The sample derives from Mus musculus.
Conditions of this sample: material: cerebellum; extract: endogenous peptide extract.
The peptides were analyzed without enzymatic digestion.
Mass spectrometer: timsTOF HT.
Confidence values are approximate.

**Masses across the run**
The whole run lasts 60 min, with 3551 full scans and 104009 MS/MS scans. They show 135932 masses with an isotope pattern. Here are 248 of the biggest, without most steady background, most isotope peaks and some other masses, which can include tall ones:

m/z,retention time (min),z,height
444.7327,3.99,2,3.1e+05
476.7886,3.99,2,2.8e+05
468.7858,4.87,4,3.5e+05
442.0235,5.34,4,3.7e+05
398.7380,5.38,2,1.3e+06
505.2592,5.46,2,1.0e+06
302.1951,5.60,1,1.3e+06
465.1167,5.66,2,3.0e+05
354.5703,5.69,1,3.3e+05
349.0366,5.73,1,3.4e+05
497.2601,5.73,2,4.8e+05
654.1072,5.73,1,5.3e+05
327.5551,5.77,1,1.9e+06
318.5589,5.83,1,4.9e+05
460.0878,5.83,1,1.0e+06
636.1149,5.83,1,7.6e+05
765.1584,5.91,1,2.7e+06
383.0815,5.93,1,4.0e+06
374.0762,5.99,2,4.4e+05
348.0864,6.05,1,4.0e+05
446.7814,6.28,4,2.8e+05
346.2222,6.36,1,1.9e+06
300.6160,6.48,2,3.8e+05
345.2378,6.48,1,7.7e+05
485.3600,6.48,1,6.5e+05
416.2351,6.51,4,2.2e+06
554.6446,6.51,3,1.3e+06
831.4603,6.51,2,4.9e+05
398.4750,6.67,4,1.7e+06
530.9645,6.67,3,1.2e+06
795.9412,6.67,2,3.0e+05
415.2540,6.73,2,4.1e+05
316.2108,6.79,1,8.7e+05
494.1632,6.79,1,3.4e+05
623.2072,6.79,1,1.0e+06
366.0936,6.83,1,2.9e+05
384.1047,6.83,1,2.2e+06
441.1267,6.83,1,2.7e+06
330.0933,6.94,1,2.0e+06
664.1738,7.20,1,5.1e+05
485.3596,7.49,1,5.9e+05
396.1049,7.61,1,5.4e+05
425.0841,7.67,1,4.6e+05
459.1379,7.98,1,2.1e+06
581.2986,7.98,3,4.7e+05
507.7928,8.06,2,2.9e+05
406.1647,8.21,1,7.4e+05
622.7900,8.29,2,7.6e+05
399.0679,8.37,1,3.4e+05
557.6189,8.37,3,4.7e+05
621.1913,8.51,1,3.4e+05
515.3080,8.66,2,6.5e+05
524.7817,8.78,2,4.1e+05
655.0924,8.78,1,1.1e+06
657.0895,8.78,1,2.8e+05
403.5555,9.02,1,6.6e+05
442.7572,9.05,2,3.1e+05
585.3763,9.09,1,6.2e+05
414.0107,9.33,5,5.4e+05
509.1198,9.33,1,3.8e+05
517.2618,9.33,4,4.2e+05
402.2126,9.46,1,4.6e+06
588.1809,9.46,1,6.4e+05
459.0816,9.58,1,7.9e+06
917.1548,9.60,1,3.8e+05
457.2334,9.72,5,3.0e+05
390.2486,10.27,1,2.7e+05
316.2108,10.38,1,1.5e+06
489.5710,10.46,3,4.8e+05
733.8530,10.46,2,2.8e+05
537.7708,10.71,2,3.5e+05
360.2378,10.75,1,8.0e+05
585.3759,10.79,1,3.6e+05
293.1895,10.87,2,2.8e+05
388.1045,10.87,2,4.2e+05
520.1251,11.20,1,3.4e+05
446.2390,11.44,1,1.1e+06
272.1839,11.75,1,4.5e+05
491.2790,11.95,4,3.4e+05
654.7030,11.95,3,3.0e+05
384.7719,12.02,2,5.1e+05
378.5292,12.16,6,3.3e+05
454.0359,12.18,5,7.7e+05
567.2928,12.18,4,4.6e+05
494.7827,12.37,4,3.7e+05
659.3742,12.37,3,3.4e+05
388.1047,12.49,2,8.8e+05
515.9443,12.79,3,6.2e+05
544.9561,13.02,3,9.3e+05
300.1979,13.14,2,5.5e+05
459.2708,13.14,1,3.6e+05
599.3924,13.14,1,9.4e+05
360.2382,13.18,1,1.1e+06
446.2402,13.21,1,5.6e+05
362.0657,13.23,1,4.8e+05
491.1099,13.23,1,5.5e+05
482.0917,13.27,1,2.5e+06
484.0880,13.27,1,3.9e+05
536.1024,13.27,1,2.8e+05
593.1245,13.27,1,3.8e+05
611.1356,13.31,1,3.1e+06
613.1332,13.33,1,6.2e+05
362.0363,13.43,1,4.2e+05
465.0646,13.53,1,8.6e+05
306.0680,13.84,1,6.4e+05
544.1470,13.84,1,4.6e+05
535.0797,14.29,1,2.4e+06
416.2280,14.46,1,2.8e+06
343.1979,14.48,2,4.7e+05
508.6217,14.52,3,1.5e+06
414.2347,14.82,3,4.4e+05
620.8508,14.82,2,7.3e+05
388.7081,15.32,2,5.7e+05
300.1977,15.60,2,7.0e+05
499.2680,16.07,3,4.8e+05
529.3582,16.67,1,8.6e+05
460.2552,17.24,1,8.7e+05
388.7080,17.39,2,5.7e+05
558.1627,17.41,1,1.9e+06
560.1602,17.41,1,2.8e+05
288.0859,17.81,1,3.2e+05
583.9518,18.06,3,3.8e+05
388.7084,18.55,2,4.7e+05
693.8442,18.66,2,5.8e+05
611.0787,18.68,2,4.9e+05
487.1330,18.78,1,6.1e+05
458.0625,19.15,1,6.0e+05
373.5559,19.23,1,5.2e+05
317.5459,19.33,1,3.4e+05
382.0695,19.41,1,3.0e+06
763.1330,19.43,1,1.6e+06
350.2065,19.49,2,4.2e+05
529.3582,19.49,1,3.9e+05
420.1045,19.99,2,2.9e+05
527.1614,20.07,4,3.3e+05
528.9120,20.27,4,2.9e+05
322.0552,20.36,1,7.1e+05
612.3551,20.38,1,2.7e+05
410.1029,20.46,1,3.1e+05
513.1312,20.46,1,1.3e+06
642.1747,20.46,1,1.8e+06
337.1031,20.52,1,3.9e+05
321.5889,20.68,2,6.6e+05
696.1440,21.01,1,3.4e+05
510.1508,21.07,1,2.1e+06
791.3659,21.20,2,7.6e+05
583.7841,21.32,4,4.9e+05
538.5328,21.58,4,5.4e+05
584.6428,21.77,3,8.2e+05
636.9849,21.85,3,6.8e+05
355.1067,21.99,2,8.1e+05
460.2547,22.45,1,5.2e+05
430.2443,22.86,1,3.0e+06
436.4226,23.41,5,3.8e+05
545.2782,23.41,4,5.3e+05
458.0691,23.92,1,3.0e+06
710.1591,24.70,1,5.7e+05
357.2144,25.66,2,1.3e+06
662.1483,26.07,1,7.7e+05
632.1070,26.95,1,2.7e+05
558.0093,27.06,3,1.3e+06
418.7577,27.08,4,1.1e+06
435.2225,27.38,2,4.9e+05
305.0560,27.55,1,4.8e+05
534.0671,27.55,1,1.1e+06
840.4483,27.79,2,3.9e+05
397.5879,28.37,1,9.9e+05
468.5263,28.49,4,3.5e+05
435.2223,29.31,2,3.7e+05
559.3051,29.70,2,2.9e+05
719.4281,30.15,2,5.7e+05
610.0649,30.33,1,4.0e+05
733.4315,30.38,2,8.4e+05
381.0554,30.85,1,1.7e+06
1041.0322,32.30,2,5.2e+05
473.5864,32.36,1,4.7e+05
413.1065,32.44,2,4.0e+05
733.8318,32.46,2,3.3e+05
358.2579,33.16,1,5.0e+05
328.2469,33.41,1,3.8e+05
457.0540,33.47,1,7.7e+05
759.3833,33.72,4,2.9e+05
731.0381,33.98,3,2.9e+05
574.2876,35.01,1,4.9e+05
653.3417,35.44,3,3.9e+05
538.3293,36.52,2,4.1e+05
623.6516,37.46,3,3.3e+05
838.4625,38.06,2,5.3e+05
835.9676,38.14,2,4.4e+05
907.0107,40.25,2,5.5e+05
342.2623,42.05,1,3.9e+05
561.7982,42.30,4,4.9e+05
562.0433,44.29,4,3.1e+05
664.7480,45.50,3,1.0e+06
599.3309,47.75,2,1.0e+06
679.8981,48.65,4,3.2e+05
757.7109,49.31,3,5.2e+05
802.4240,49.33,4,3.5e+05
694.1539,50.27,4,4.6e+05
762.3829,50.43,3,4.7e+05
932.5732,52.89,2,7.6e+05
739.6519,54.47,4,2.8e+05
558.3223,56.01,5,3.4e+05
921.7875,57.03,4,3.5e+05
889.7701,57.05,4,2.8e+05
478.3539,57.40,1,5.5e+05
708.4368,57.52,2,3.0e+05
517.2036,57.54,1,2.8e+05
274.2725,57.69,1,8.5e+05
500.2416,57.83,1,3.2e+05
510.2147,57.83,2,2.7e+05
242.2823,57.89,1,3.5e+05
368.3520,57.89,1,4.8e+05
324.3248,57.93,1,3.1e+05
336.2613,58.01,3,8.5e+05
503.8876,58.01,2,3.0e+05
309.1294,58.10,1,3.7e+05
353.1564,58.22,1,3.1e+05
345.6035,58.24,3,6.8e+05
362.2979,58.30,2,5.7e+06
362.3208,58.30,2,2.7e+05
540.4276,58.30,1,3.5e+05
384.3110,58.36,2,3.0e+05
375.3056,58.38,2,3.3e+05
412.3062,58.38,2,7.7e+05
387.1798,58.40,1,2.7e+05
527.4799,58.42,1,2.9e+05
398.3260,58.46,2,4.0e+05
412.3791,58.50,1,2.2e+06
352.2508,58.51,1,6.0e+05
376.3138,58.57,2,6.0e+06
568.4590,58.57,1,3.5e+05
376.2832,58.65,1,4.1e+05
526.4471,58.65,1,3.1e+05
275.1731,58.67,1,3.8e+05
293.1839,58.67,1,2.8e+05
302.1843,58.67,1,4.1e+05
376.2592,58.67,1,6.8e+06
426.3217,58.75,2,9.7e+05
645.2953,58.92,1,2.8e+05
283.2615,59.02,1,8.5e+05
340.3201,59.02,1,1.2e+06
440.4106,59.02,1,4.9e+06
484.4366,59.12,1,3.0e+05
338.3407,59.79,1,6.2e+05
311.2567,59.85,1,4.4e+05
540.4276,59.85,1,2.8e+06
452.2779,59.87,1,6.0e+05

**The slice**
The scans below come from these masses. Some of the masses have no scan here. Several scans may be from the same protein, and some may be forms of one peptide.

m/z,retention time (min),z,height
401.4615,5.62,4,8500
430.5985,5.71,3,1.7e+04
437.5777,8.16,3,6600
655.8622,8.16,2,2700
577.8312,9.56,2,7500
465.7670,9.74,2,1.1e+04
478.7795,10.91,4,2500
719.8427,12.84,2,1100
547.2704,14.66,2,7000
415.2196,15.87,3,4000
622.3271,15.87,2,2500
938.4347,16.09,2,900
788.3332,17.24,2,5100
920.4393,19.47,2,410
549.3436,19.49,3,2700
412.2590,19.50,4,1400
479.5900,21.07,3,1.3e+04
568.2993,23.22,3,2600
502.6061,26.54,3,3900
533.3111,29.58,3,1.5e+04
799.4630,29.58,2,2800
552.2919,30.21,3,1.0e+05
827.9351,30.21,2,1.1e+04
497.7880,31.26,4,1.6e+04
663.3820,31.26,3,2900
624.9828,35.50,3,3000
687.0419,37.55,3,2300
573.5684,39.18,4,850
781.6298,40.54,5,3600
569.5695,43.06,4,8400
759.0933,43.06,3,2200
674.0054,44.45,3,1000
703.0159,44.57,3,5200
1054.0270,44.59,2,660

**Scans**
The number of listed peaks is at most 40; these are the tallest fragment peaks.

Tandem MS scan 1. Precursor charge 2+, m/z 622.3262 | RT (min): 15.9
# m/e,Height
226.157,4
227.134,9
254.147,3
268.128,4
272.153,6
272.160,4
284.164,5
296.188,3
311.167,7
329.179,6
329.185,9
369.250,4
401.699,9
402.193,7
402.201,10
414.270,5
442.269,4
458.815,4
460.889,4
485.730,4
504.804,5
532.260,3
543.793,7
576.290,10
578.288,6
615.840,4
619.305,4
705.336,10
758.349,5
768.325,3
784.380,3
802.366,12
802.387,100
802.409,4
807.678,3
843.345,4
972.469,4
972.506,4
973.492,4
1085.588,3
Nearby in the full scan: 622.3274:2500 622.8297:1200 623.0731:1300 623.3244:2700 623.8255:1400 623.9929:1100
First choice: GTLGIPEHTYR
Estimated probability: 0.99
Close rivals: none found
Marked peaks: b3-H2O+ 254.147, b3+ 272.160, b4-H2O+ 311.167, b4+ 329.185, y6++ 401.699, b5+ 442.269, y4+ 576.290, y5+ 705.336, y6-H2O+ 784.380, y6+ 802.387, y8+ 972.506, y9+ 1085.588

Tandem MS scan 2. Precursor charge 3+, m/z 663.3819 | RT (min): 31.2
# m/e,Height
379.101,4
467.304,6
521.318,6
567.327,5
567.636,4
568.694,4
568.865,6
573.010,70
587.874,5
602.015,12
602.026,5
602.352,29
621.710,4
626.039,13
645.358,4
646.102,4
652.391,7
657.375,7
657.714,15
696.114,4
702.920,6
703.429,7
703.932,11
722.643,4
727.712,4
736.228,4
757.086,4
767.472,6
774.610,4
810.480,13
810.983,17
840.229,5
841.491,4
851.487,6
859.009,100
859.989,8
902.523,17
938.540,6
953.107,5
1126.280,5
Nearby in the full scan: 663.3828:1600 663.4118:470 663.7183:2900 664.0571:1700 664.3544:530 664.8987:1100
First choice: [Acetyl]-AASPSKTEIQTIFKRLR
Estimated probability: 0.90
Close rivals: none found
Marked peaks: y7++ 467.304, y14+++ 573.010, y9++ 587.874, y15+++ 602.015, y10++ 652.391, prec-H2O+++ 657.375, prec-NH3+++ 657.714, y11++ 702.920, y13++ 810.480, y13++ M+1 810.983, y14++ 859.009, y15++ 902.523

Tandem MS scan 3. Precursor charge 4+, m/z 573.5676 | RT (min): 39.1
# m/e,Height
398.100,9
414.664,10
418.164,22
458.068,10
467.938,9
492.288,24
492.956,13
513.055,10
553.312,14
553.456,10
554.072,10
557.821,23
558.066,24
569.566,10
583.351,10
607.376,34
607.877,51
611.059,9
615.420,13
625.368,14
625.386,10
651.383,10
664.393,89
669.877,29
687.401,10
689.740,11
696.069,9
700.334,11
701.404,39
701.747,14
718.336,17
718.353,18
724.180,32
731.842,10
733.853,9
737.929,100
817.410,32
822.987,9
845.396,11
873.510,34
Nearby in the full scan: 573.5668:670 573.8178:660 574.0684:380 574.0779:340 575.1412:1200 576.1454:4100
First choice: [Acetyl]-M[Oxidation]DLKTAVFNAARDGKLRLLT
Estimated probability: 0.90
Close rivals: none found
Marked peaks: b3+ 418.164, y13+++ 492.288, y11++ 607.376, y5+ 615.420, y17+++ 625.368, y12++ 664.393, b6-H2O+ 700.334, y19+++ 701.404, b6+ 718.336, y13++ 737.929, b7+ 817.410, y15++ 822.987, y16++ 873.510

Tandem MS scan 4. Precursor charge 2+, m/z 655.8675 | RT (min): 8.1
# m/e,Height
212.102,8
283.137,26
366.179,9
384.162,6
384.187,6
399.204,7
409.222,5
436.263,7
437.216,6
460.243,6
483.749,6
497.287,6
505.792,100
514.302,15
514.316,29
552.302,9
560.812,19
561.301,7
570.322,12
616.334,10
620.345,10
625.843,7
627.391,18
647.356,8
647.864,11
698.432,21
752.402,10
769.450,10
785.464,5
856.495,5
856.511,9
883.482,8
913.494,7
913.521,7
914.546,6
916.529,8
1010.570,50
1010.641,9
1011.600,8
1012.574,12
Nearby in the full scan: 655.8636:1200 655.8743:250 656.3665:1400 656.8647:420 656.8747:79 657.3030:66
First choice: ATQPGASALPRGGK
Estimated probability: 0.99
Close rivals: none found
Marked peaks: b3-H2O+ 283.137, internal TQPG 384.187, b5-H2O+ 437.216, y5-NH3+ 497.287, y11++ 505.792, y5+ 514.316, y12-H2O++ 560.812, y12-NH3++ 561.301, y13++ 620.345, y6+ 627.391, prec-NH3++ 647.356, y7+ 698.432, y8+ 785.464, y9+ 856.495, y10+ 913.521, y11+ 1010.570

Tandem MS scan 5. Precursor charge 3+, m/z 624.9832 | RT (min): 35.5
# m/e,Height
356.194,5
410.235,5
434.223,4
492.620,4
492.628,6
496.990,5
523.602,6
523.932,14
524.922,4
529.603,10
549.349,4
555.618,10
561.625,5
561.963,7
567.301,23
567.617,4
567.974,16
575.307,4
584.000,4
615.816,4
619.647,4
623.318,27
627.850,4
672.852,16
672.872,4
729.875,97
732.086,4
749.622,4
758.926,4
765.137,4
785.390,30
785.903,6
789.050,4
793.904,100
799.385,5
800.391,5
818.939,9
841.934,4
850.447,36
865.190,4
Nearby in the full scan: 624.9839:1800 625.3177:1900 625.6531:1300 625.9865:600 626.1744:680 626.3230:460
First choice: [Acetyl]-MIQNVGNHLRRGFASM
Estimated probability: 0.90
Close rivals: none found
Marked peaks: internal IQN 356.194, y14+++ 529.603, y15+++ 567.301, y11++ 623.318, y12++ 672.852, y13++ 729.875, y14-NH3++ 785.390, y14++ 793.904, b7+ 799.385, b7+ M+1 800.391, y15-NH3++ 841.934, y15++ 850.447

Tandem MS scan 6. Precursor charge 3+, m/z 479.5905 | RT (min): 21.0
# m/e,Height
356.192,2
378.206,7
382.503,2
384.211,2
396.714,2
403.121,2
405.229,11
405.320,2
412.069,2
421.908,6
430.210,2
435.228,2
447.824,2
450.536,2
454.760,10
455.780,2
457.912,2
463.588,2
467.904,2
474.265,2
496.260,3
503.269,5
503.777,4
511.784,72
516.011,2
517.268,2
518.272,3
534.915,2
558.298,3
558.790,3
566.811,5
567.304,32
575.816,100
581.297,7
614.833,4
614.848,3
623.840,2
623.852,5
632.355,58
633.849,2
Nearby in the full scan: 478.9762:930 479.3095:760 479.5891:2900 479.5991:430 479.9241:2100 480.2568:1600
Against scan 5, the neutral mass is about 436.18 Da lighter. Shifted by that mass, divided by the ion's charge: scan 5's y11++ to 405.229 (y7++ here), y12++ to 454.760 (y8++ here), y13++ to 511.784 (y9++ here), y14++ to 575.816 (y10++ here), y14+++ to 384.211 (y10+++ here).
First choice: [Acetyl]-MIQNVGNHLRRG
Estimated probability: 0.90
Close rivals: none found
Marked peaks: internal IQN 356.192, y10+++ 384.211, y7-NH3++ 396.714, y7++ 405.229, y11+++ 421.908, y8++ 454.760, y9-NH3++ 503.269, y9++ 511.784, y10-NH3++ 567.304, y10++ 575.816, y11-NH3++ 623.840, y11++ 632.355

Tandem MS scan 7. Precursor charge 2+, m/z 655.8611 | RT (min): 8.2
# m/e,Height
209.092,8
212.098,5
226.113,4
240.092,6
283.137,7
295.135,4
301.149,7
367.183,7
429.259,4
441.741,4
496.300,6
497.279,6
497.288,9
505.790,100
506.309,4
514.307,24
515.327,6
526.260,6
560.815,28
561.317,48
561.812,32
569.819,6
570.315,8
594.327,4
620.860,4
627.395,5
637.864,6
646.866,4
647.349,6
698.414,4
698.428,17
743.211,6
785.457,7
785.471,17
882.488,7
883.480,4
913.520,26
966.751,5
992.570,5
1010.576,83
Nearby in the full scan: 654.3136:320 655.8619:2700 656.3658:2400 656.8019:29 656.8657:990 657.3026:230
The same precursor as scan 4 and at about the same time. The peaks in common include that scan's y5+, y6+, y7+, y8+, y10+, y11+ and y11++.
First choice: ATQPGASALPRGGK
Estimated probability: 0.99
Close rivals: none found
Marked peaks: b3-H2O+ 283.137, b3+ 301.149, y5-NH3+ 497.279, y11++ 505.790, y5+ 514.307, b6+ 526.260, y12-H2O++ 560.815, y12++ 569.819, y6+ 627.395, prec-NH3++ 647.349, y7+ 698.428, y8+ 785.457, y10+ 913.520, y11-H2O+ 992.570, y11+ 1010.576

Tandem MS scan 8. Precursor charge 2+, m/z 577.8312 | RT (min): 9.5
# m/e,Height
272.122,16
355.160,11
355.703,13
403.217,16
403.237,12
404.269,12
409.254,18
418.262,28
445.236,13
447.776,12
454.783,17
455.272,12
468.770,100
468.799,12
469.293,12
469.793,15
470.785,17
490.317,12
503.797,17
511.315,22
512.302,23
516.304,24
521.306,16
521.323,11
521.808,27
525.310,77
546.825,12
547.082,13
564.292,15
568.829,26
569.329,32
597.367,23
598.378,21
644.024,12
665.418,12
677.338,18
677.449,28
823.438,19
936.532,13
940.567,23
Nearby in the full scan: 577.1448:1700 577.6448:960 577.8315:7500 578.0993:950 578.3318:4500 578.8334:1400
First choice: [Acetyl]-ATGTGKHKLLS
Estimated probability: 0.99
Close rivals: none found
Marked peaks: b3+ 272.122, b4-H2O+ 355.160, b8-H2O++ 403.217, b9++ 468.770, y9++ 470.785, y10-H2O++ 512.302, b10-H2O++ 516.304, y10++ 521.306, b10++ 525.310, prec-H2O++ 568.829, prec-H2O++ M+1 569.329, y5+ 597.367, b7-H2O+ 677.338, b8+ 823.438, b9+ 936.532, y9+ 940.567

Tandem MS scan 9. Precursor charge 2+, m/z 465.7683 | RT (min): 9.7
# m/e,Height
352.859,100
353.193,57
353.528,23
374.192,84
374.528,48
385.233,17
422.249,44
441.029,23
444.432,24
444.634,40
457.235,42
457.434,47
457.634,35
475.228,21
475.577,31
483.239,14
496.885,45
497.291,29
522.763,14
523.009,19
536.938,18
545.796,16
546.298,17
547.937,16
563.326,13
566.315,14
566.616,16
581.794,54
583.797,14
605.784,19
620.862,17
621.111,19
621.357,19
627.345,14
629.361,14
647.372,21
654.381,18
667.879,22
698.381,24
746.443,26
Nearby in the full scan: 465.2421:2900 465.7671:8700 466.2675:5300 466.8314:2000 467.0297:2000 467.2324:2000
First choice: SPVNKTALT
Estimated probability: 0.90
Close rivals: none found
Marked peaks: y8++ 422.249, b6+ 627.345, y6-H2O+ 629.361, y6+ 647.372, b7+ 698.381, y7+ 746.443

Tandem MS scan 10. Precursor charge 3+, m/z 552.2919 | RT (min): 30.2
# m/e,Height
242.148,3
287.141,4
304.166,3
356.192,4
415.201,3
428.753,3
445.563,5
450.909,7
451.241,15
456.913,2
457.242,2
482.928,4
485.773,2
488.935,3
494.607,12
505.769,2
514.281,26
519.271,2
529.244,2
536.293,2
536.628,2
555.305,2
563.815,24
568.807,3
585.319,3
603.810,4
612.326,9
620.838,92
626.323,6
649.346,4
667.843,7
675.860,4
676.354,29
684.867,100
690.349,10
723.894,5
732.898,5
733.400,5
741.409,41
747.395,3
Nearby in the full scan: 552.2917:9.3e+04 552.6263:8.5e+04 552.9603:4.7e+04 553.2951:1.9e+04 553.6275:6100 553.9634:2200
Against scan 5, this peptide measures about 218.07 Da lighter. Moved by the same mass, divided by the ion's charge: scan 5's y11++ to 514.281 (y9++ here), y12++ to 563.815 (y10++ here), y13++ to 620.838 (y11++ here), y14++ to 684.867 (y12++ here), y14+++ to 456.913 (y12+++ here).
First choice: [Acetyl]-MIQNVGNHLRRGFA
Estimated probability: 0.99
Close rivals: none found
Marked peaks: internal IQ 242.148, b2+ 287.141, internal IQN 356.192, b3+ 415.201, y7++ 428.753, y12+++ 456.913, y8++ 485.773, y13+++ 494.607, y9-NH3++ 505.769, y9++ 514.281, b4+ 529.244, y10-NH3++ 555.305, y10++ 563.815, y11-NH3++ 612.326, y11++ 620.838, y12-NH3++ 676.354, y12++ 684.867, y13-NH3++ 732.898, y13-NH3++ M+1 733.400, y13++ 741.409

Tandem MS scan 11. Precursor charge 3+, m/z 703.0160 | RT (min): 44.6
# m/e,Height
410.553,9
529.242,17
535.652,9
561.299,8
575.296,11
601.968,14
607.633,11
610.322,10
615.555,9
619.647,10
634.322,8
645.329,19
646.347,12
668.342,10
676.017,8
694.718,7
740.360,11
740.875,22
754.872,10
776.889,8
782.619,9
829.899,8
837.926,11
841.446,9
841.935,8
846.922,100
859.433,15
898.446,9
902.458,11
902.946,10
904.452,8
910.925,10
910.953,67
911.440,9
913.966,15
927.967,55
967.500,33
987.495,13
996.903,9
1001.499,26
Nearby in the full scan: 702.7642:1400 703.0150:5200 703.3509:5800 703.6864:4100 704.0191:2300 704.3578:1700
Compared with scan 5, this peptide measures about 234.10 Da heavier. Shifted by that mass, divided by the ion's charge: that scan's y11++ to 740.360 (y13++ here), y13++ to 846.922 (y15++ here), y14++ to 910.953 (y16++ here), y15++ to 967.500 (y17++ here), y15+++ to 645.329 (y17+++ here).
First choice: [Acetyl]-MIQNVGNHLRRGFASMFS
Estimated probability: 0.90
Close rivals: none found
Marked peaks: b4+ 529.242, y17+++ 645.329, y13++ 740.360, y15-H2O++ 837.926, y15++ 846.922, y16++ 910.953, b16++ 927.967, y17++ 967.500, b17++ 1001.499

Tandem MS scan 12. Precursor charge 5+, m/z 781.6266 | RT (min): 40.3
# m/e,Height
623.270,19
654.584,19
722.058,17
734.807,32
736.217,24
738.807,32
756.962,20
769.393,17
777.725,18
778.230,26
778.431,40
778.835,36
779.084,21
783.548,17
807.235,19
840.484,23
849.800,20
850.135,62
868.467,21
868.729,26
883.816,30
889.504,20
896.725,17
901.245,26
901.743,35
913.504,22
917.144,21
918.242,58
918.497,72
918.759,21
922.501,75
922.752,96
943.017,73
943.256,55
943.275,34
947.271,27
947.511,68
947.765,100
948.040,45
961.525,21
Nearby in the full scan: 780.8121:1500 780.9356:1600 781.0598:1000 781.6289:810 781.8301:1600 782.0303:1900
First choice: no peptide assigned

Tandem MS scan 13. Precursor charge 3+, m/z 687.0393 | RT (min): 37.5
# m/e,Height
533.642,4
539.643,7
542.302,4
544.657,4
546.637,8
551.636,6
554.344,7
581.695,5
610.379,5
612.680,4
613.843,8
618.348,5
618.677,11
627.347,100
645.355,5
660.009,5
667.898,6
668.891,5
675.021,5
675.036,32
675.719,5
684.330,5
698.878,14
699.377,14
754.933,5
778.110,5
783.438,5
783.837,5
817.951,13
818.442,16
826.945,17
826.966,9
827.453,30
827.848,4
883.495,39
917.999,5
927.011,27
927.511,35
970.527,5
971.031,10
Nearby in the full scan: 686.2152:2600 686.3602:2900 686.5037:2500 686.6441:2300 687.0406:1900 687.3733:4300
First choice: RELIDPRLIIDSSGSISST
Estimated probability: 0.99
Close rivals: none found
Marked peaks: b10++ 610.379, b5+ 627.347, b11++ 667.898, b13++ 754.933, b14++ 783.438, b15-H2O++ 817.951, b15-NH3++ 818.442, b15++ 826.945, b15++ M+1 827.453, b16++ 883.495, b17-H2O++ 917.999, b17++ 927.011, b17++ M+1 927.511, b18++ 970.527, b18++ M+1 971.031

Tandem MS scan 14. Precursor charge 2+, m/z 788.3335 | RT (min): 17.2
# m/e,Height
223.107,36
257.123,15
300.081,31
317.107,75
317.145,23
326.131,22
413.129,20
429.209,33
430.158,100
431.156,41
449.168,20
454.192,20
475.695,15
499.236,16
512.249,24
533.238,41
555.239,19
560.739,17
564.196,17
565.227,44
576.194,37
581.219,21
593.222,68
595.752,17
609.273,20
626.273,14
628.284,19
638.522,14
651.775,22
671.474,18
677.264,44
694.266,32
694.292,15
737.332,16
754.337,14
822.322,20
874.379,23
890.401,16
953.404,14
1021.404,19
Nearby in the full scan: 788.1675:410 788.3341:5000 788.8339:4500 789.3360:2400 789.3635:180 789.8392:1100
First choice: [Acetyl]-ASNDYTQQATQSYG
Estimated probability: 0.99
Close rivals: none found
Marked peaks: internal SND 317.107, internal TQS 317.145, y3+ 326.131, b4-NH3+ 413.129, internal TQQA 429.209, b4+ 430.158, y4+ 454.192, y5+ 555.239, a5+ 565.227, b5-NH3+ 576.194, b5+ 593.222, y6+ 626.273, b6+ 694.266, y7+ 754.337, b7+ 822.322, b9+ 1021.404

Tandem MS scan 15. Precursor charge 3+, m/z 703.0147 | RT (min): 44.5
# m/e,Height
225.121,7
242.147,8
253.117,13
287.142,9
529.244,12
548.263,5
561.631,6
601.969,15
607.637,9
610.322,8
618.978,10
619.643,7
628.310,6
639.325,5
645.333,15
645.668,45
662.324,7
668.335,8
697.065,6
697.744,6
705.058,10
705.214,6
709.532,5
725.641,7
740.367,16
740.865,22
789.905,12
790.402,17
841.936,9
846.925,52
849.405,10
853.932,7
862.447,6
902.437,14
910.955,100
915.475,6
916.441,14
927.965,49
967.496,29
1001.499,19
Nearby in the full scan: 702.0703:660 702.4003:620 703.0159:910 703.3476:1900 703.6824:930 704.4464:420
Same precursor as scan 11 and at about the same time. Recurring here: that scan's b4+, b16++, b17++, y13++, y15++, y16++, y17++ and y17+++.
First choice: [Acetyl]-MIQNVGNHLRRGFASMFS
Estimated probability: 0.90
Close rivals: none found
Marked peaks: y2+ 253.117, b2+ 287.142, b4+ 529.244, y16+++ 607.637, b5+ 628.310, y17+++ 645.333, y13++ 740.367, y13++ M+1 740.865, y14++ 789.905, y14++ M+1 790.402, y15++ 846.925, b15-NH3++ 853.932, b15++ 862.447, y16-NH3++ 902.437, y16++ 910.955, b16++ 927.965, y17++ 967.496, b17++ 1001.499

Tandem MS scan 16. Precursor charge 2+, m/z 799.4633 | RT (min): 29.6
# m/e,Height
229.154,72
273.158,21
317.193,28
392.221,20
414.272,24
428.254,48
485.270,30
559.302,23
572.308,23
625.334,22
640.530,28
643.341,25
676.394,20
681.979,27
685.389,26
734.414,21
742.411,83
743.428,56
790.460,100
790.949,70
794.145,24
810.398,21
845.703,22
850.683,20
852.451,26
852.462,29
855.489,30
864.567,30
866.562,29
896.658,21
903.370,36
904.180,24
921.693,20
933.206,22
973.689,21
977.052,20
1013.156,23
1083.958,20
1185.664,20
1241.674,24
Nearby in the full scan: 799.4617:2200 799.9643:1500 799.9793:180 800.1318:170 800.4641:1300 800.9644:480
First choice: EKLGGSAVISLEGKPL
Estimated probability: 0.99
Close rivals: none found
Marked peaks: y2+ 229.154, y4+ 414.272, b4+ 428.254, b5+ 485.270, b6+ 572.308, b7-H2O+ 625.334, b7+ 643.341, b14-H2O++ 676.394, b14++ 685.389, b8+ 742.411, y7+ 743.428, prec-H2O++ 790.460, prec-NH3++ 790.949, b9+ 855.489, b13+ 1241.674

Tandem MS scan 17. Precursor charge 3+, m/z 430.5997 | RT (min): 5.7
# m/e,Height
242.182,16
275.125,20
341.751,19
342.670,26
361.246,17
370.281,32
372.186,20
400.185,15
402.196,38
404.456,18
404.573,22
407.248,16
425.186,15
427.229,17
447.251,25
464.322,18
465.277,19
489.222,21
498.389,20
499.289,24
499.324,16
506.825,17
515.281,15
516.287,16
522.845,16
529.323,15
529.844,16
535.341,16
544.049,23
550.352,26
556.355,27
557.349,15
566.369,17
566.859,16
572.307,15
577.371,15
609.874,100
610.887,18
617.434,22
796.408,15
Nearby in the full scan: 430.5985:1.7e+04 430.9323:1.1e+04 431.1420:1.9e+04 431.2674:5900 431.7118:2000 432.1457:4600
First choice: ASSKDAIKKKLT
Estimated probability: 0.99
Close rivals: none found
Marked peaks: y3+ 361.246, internal IKK 370.281, internal SKDA 402.196, b9++ 465.277, b5+ 489.222, y9++ 522.845, b10++ 529.323, y10-H2O++ 557.349, y10++ 566.369, y11++ 609.874, y5+ 617.434

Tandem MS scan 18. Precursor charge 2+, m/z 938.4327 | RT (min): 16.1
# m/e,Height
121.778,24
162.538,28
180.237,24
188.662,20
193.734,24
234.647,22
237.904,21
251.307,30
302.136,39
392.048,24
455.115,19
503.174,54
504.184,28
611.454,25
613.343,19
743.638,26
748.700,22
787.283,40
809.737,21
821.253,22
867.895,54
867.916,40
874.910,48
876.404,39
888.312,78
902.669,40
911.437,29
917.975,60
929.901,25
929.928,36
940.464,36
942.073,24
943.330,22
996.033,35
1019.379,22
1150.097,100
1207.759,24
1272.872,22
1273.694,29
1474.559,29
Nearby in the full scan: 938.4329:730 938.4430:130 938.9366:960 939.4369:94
First choice: no confident match

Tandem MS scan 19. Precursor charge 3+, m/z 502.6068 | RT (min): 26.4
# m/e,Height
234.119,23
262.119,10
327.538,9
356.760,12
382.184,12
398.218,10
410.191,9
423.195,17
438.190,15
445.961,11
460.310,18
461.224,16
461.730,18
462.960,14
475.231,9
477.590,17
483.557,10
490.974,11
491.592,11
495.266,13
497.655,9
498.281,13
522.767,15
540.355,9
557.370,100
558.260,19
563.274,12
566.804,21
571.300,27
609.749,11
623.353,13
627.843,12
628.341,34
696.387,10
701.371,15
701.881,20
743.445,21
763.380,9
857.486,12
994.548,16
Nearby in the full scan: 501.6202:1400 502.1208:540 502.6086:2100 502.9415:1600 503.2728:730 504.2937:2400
First choice: NFIHHNWPSLLK
Estimated probability: 0.99
Close rivals: none found
Marked peaks: a2+ 234.119, b2+ 262.119, b6++ 382.184, internal FIH 398.218, internal HNW 438.190, y4+ 460.310, b7++ 475.231, y5+ 557.370, b9-H2O++ 558.260, y11++ 696.387, y6+ 743.445, y7+ 857.486, y8+ 994.548

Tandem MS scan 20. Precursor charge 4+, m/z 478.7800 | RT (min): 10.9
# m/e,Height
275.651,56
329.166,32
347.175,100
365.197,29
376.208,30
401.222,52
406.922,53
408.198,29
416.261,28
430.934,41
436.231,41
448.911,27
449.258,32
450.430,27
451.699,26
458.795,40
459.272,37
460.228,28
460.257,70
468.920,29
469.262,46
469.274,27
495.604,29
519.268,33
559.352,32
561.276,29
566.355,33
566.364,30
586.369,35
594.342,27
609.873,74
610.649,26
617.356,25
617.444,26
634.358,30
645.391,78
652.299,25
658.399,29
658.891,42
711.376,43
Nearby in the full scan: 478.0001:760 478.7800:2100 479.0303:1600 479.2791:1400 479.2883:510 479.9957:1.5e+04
Against scan 17, this peptide measures about 622.31 Da heavier. Recurring here: that scan's y5+, y10++ and y11++.
First choice: SKMIYASSKDAIKKKLT
Estimated probability: 0.90
Close rivals: none found
Marked peaks: b3-H2O+ 329.166, b3+ 347.175, y11+++ 406.922, y8++ 458.795, b4+ 460.257, y10++ 566.355, y11++ 609.873, y5+ 617.444, y12++ 645.391

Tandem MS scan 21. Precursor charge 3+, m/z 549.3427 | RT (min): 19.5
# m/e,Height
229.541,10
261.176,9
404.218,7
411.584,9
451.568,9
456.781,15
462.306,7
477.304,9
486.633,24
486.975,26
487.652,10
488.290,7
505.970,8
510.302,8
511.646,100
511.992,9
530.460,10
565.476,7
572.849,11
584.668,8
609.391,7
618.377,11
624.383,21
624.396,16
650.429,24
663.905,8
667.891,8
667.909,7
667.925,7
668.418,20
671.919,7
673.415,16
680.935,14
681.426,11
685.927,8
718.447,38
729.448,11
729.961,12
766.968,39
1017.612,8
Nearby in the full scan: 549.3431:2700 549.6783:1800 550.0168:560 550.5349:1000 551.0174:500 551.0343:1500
First choice: LPTSLRPHKVKSLLG
Estimated probability: 0.90
Close rivals: none found
Marked peaks: y14+++ 511.646, y11++ 624.396, b12-H2O++ 663.905, y12++ 667.925, b6+ 668.418, y13++ 718.447, b13++ 729.448, y14++ 766.968

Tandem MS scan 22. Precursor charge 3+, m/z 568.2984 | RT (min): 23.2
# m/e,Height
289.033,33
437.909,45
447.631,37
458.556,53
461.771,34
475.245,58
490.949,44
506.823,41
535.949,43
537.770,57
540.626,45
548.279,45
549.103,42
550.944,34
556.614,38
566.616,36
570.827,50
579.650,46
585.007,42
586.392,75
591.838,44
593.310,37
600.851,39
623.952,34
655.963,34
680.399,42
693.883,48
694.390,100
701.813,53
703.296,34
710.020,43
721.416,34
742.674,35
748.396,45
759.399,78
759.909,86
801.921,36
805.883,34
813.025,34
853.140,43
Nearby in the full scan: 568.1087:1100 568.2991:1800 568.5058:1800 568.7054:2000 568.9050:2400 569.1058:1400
First choice: GQMGEDGNSIKVNLIK
Estimated probability: 0.90
Close rivals: none found
Marked peaks: y5+ 586.392, y11-H2O++ 591.838, y11++ 600.851, y13++ 693.883, y14++ 759.399

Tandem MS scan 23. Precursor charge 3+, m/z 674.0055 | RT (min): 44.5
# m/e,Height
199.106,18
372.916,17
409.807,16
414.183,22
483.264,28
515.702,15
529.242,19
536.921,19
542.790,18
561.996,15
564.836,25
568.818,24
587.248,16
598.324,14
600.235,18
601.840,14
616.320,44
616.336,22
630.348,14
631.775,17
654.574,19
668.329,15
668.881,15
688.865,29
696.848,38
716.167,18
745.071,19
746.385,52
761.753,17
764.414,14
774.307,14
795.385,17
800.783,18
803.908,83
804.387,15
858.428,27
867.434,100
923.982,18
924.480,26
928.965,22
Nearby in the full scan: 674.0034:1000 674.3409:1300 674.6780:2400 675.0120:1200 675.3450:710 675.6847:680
Against scan 15, this peptide measures about 87.03 Da lighter. The peaks in common include that scan's b4+. Shifted by that mass, divided by the ion's charge: that scan's y13++ to 696.848 (y12++ here), y14++ to 746.385 (y13++ here), y16++ to 867.434 (y15++ here), y17++ to 923.982 (y16++ here), y17+++ to 616.320 (y16+++ here).
First choice: [Acetyl]-MIQNVGNHLRRGFASMF
Estimated probability: 0.90
Close rivals: none found
Marked peaks: b4+ 529.242, y9++ 542.790, y16+++ 616.320, y11++ 668.329, y12++ 696.848, y13++ 746.385, y15-H2O++ 858.428, y15++ 867.434, y16++ 923.982, y16++ M+1 924.480

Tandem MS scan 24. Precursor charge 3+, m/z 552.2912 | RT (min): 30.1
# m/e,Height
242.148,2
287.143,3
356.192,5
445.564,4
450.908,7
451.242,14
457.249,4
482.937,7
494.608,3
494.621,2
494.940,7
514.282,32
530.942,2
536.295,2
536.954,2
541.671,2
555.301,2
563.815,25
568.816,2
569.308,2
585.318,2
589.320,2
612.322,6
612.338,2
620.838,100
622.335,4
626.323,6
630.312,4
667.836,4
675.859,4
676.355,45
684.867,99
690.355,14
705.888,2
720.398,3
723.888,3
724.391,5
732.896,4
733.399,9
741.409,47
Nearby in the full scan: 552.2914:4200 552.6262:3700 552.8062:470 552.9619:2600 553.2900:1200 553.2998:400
Same precursor as scan 10 and at about the same time. Recurring here: that scan's b2+, y9++, y10++, y11++, y12++, y13++ and y13+++.
First choice: [Acetyl]-MIQNVGNHLRRGFA
Estimated probability: 0.90
Close rivals: none found
Marked peaks: internal IQ 242.148, b2+ 287.143, internal IQN 356.192, y13+++ 494.608, y9++ 514.282, y10-NH3++ 555.301, y10++ 563.815, y5-NH3+ 589.320, y11-NH3++ 612.322, y11++ 620.838, y12-NH3++ 676.355, y12++ 684.867, y13-NH3++ 732.896, y13++ 741.409

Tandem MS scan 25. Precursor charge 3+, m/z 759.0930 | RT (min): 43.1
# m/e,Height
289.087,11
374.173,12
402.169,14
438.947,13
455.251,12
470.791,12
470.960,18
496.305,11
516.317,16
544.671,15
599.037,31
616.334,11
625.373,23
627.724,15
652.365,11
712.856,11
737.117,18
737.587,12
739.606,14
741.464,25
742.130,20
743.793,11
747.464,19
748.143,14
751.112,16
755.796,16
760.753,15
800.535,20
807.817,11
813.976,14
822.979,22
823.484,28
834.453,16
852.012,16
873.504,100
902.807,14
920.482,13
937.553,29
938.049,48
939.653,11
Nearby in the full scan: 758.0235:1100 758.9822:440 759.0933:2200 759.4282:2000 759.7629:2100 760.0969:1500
Relative to scan 3, this peptide measures about 15.98 Da lighter. The peaks in common include that scan's y15++, y16++ and y17+++. Shifted by that mass: that scan's b3+ to 402.169.
First choice: [Acetyl]-MDLKTAVFNAARDGKLRLLT
Estimated probability: 0.90
Close rivals: none found
Marked peaks: b2+ 289.087, a3+ 374.173, b3+ 402.169, y17+++ 625.373, y7+ 800.535, y15-H2O++ 813.976, y15++ 822.979, y15++ M+1 823.484, y16++ 873.504, y17++ 937.553, y17++ M+1 938.049

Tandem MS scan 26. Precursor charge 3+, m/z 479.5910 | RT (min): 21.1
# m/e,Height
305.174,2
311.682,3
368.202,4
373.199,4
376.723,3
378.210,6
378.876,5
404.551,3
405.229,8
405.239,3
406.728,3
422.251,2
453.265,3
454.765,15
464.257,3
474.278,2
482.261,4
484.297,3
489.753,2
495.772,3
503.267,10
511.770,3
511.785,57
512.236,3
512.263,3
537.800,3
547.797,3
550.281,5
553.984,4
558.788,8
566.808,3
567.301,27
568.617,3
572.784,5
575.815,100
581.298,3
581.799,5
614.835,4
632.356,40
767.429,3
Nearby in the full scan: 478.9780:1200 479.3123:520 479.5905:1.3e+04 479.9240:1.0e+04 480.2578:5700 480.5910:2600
The same precursor as scan 6 and at about the same time. Recurring here: scan 6's y7++, y8++, y9++, y10++ and y11++.
First choice: [Acetyl]-MIQNVGNHLRRG
Estimated probability: 0.99
Close rivals: none found
Marked peaks: y6-NH3++ 368.202, y7++ 405.229, y8++ 454.765, y4-NH3+ 484.297, y9-NH3++ 503.267, y9++ 511.785, y10-NH3++ 567.301, y10++ 575.815, y11++ 632.356

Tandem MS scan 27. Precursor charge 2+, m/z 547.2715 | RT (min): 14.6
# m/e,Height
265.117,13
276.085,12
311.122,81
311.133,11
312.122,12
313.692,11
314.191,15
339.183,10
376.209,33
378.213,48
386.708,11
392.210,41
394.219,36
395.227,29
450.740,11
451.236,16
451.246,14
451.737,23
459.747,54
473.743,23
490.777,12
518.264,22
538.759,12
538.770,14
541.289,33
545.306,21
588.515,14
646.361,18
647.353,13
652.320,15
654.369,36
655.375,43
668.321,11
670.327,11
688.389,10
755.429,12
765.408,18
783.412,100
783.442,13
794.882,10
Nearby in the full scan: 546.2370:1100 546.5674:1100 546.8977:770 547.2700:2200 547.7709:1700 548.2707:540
First choice: HKQFLEYE
Estimated probability: 0.99
Close rivals: none found
Marked peaks: y2+ 311.122, b3-H2O+ 376.209, b6++ 392.210, b3+ 394.219, b7++ 473.743, prec-NH3++ 538.759, b4+ 541.289, b5+ 654.369, b6-H2O+ 765.408, b6+ 783.412

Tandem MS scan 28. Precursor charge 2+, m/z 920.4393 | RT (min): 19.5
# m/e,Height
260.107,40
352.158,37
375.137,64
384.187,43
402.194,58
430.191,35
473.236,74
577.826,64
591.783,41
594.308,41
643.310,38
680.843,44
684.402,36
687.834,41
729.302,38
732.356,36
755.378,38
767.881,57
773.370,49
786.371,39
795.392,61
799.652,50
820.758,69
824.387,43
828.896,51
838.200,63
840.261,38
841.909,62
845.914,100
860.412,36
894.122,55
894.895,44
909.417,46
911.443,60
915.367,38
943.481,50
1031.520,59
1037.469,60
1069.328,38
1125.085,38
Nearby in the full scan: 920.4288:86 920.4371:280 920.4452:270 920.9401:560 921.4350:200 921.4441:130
First choice: AASTAATSAAQNAFKGNQM
Estimated probability: 0.90
Close rivals: none found
Marked peaks: y2-H2O+ 260.107, y3-NH3+ 375.137, b5-H2O+ 384.187, b5+ 402.194, b6+ 473.236, b8-H2O+ 643.310, b15-NH3++ 687.834, b9+ 732.356, b17-NH3++ 773.370, y7+ 795.392, b18++ 845.914, y8+ 909.417, prec-H2O++ 911.443, y9+ 1037.469

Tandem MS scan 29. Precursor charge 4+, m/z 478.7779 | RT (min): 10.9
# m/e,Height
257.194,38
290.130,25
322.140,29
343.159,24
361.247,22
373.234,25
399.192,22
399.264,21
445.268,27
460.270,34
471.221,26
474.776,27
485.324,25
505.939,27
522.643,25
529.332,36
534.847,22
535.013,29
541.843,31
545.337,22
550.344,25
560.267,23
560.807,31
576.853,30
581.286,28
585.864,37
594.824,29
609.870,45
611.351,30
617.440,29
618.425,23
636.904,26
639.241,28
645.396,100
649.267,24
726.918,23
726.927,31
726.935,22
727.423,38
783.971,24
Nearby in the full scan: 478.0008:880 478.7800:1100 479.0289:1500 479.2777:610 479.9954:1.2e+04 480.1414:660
Same precursor as scan 20 and at about the same time. Shared peaks include scan 20's y5+, y11++ and y12++.
First choice: SKMIYASSKDAIKKKLT
Estimated probability: 0.90
Close rivals: none found
Marked peaks: internal YAS 322.140, y3+ 361.247, y14+++ 522.643, y11++ 609.870, y5+ 617.440, y12++ 645.396, y13++ 726.927, y13++ M+1 727.423

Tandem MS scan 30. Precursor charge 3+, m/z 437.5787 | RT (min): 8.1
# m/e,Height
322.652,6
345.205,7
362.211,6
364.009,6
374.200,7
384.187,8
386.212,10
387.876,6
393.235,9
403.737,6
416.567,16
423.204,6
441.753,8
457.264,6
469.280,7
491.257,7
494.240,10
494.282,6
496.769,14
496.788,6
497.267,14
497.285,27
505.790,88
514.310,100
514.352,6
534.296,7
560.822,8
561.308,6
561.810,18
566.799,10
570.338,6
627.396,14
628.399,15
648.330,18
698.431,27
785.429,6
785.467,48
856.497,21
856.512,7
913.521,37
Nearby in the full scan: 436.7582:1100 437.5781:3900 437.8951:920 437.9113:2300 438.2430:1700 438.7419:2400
Same neutral mass as scan 4, at another charge and at about the same time. Recurring here: scan 4's y5+, y6+, y7+, y8+, y9+, y10+ and y11++.
First choice: ATQPGASALPRGGK
Estimated probability: 0.99
Close rivals: none found
Marked peaks: internal TQPG 384.187, y8++ 393.235, y10++ 457.264, y11-H2O++ 496.788, y5-NH3+ 497.285, y11++ 505.790, y5+ 514.310, y12-NH3++ 561.308, y6+ 627.396, y7+ 698.431, y8+ 785.467, y9+ 856.497, y10+ 913.521

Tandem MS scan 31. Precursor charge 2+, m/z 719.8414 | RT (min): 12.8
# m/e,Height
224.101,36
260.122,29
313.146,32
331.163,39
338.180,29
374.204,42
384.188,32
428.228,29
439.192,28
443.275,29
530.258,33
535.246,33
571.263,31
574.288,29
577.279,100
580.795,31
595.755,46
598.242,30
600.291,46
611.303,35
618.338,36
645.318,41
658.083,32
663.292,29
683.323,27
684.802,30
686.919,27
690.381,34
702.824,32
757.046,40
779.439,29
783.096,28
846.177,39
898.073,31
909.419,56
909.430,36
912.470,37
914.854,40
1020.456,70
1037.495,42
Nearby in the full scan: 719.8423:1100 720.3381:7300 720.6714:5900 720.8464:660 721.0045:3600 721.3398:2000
Compared with scan 28, the neutral mass is about 401.20 Da lighter. Recurring here: scan 28's y8+. Moved by the same mass, divided by the ion's charge: that scan's b9+ to 331.163 (b4+ here), b18++ to 645.318 (b13++ here).
First choice: ATSAAQNAFKGNQM
Estimated probability: 0.90
Close rivals: none found
Marked peaks: b3+ 260.122, b4+ 331.163, b5-H2O+ 384.188, internal KGNQ 428.228, b6+ 530.258, y5+ 577.279, b13++ 645.318, y8+ 909.419, y9-NH3+ 1020.456, y9+ 1037.495

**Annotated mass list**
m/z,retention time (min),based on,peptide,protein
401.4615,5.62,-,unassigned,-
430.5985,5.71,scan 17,ASSKDAIKKKLT,Cfl1
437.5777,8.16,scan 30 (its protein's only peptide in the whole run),ATQPGASALPRGGK,Plekhd1 (rests on one peptide)
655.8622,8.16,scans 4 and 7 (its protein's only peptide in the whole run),ATQPGASALPRGGK,Plekhd1 (rests on one peptide)
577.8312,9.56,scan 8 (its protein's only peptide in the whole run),[Acetyl]-ATGTGKHKLLS,Brd8 (rests on one peptide)
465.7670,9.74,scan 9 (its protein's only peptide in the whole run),SPVNKTALT,Astn2 (rests on one peptide)
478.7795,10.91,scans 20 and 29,SKMIYASSKDAIKKKLT,Cfl1
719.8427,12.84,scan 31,ATSAAQNAFKGNQM,Scamp1
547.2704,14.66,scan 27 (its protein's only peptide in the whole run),HKQFLEYE,Usp22 (rests on one peptide)
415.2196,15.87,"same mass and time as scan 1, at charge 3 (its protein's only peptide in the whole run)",GTLGIPEHTYR,Thy1 (rests on one peptide)
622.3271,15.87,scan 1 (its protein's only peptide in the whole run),GTLGIPEHTYR,Thy1 (rests on one peptide)
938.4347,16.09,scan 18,unassigned,-
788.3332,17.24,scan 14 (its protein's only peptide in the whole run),[Acetyl]-ASNDYTQQATQSYG,Fus (rests on one peptide)
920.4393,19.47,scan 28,AASTAATSAAQNAFKGNQM,Scamp1
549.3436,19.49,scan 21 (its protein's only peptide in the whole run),LPTSLRPHKVKSLLG,Trappc9 (rests on one peptide)
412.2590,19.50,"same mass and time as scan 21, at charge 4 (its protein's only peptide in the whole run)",LPTSLRPHKVKSLLG,Trappc9 (rests on one peptide)
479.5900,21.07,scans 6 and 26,[Acetyl]-MIQNVGNHLRRG,Acot11
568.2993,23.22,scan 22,GQMGEDGNSIKVNLIK,Ncam1
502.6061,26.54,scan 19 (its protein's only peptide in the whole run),NFIHHNWPSLLK,Top2b (rests on one peptide)
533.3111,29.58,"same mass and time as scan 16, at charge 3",EKLGGSAVISLEGKPL,Cfl1
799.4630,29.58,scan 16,EKLGGSAVISLEGKPL,Cfl1
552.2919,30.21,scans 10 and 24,[Acetyl]-MIQNVGNHLRRGFA,Acot11
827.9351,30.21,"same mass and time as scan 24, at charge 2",[Acetyl]-MIQNVGNHLRRGFA,Acot11
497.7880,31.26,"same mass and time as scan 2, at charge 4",[Acetyl]-AASPSKTEIQTIFKRLR,Arfgap2
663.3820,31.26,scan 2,[Acetyl]-AASPSKTEIQTIFKRLR,Arfgap2
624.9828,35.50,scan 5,[Acetyl]-MIQNVGNHLRRGFASM,Acot11
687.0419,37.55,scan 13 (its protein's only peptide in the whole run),RELIDPRLIIDSSGSISST,Coil (rests on one peptide)
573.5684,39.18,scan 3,[Acetyl]-M[Oxidation]DLKTAVFNAARDGKLRLLT,Fem1c
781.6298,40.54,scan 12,unassigned,-
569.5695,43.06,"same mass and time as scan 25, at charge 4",[Acetyl]-MDLKTAVFNAARDGKLRLLT,Fem1c
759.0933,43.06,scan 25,[Acetyl]-MDLKTAVFNAARDGKLRLLT,Fem1c
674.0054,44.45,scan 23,[Acetyl]-MIQNVGNHLRRGFASMF,Acot11
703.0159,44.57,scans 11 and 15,[Acetyl]-MIQNVGNHLRRGFASMFS,Acot11
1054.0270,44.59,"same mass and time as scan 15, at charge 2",[Acetyl]-MIQNVGNHLRRGFASMFS,Acot11

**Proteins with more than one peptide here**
- Scans 5, 6, 10, 11, 15, 23, 24 and 26: 5 peptides of Acyl-coenzyme A thioesterase 11 (Acot11, Q8VHQ9). These scans cover residues 1-18 of its 594 residues.
- Scans 16, 17, 20 and 29: 3 peptides of Cofilin-1 (Cfl1, P18760). These scans cover residues 113-129 and 151-166 of its 166 residues.
- Scans 28 and 31: 2 peptides of Secretory carrier-associated membrane protein 1 (Scamp1, Q8K021). These scans cover residues 320-338 of its 338 residues.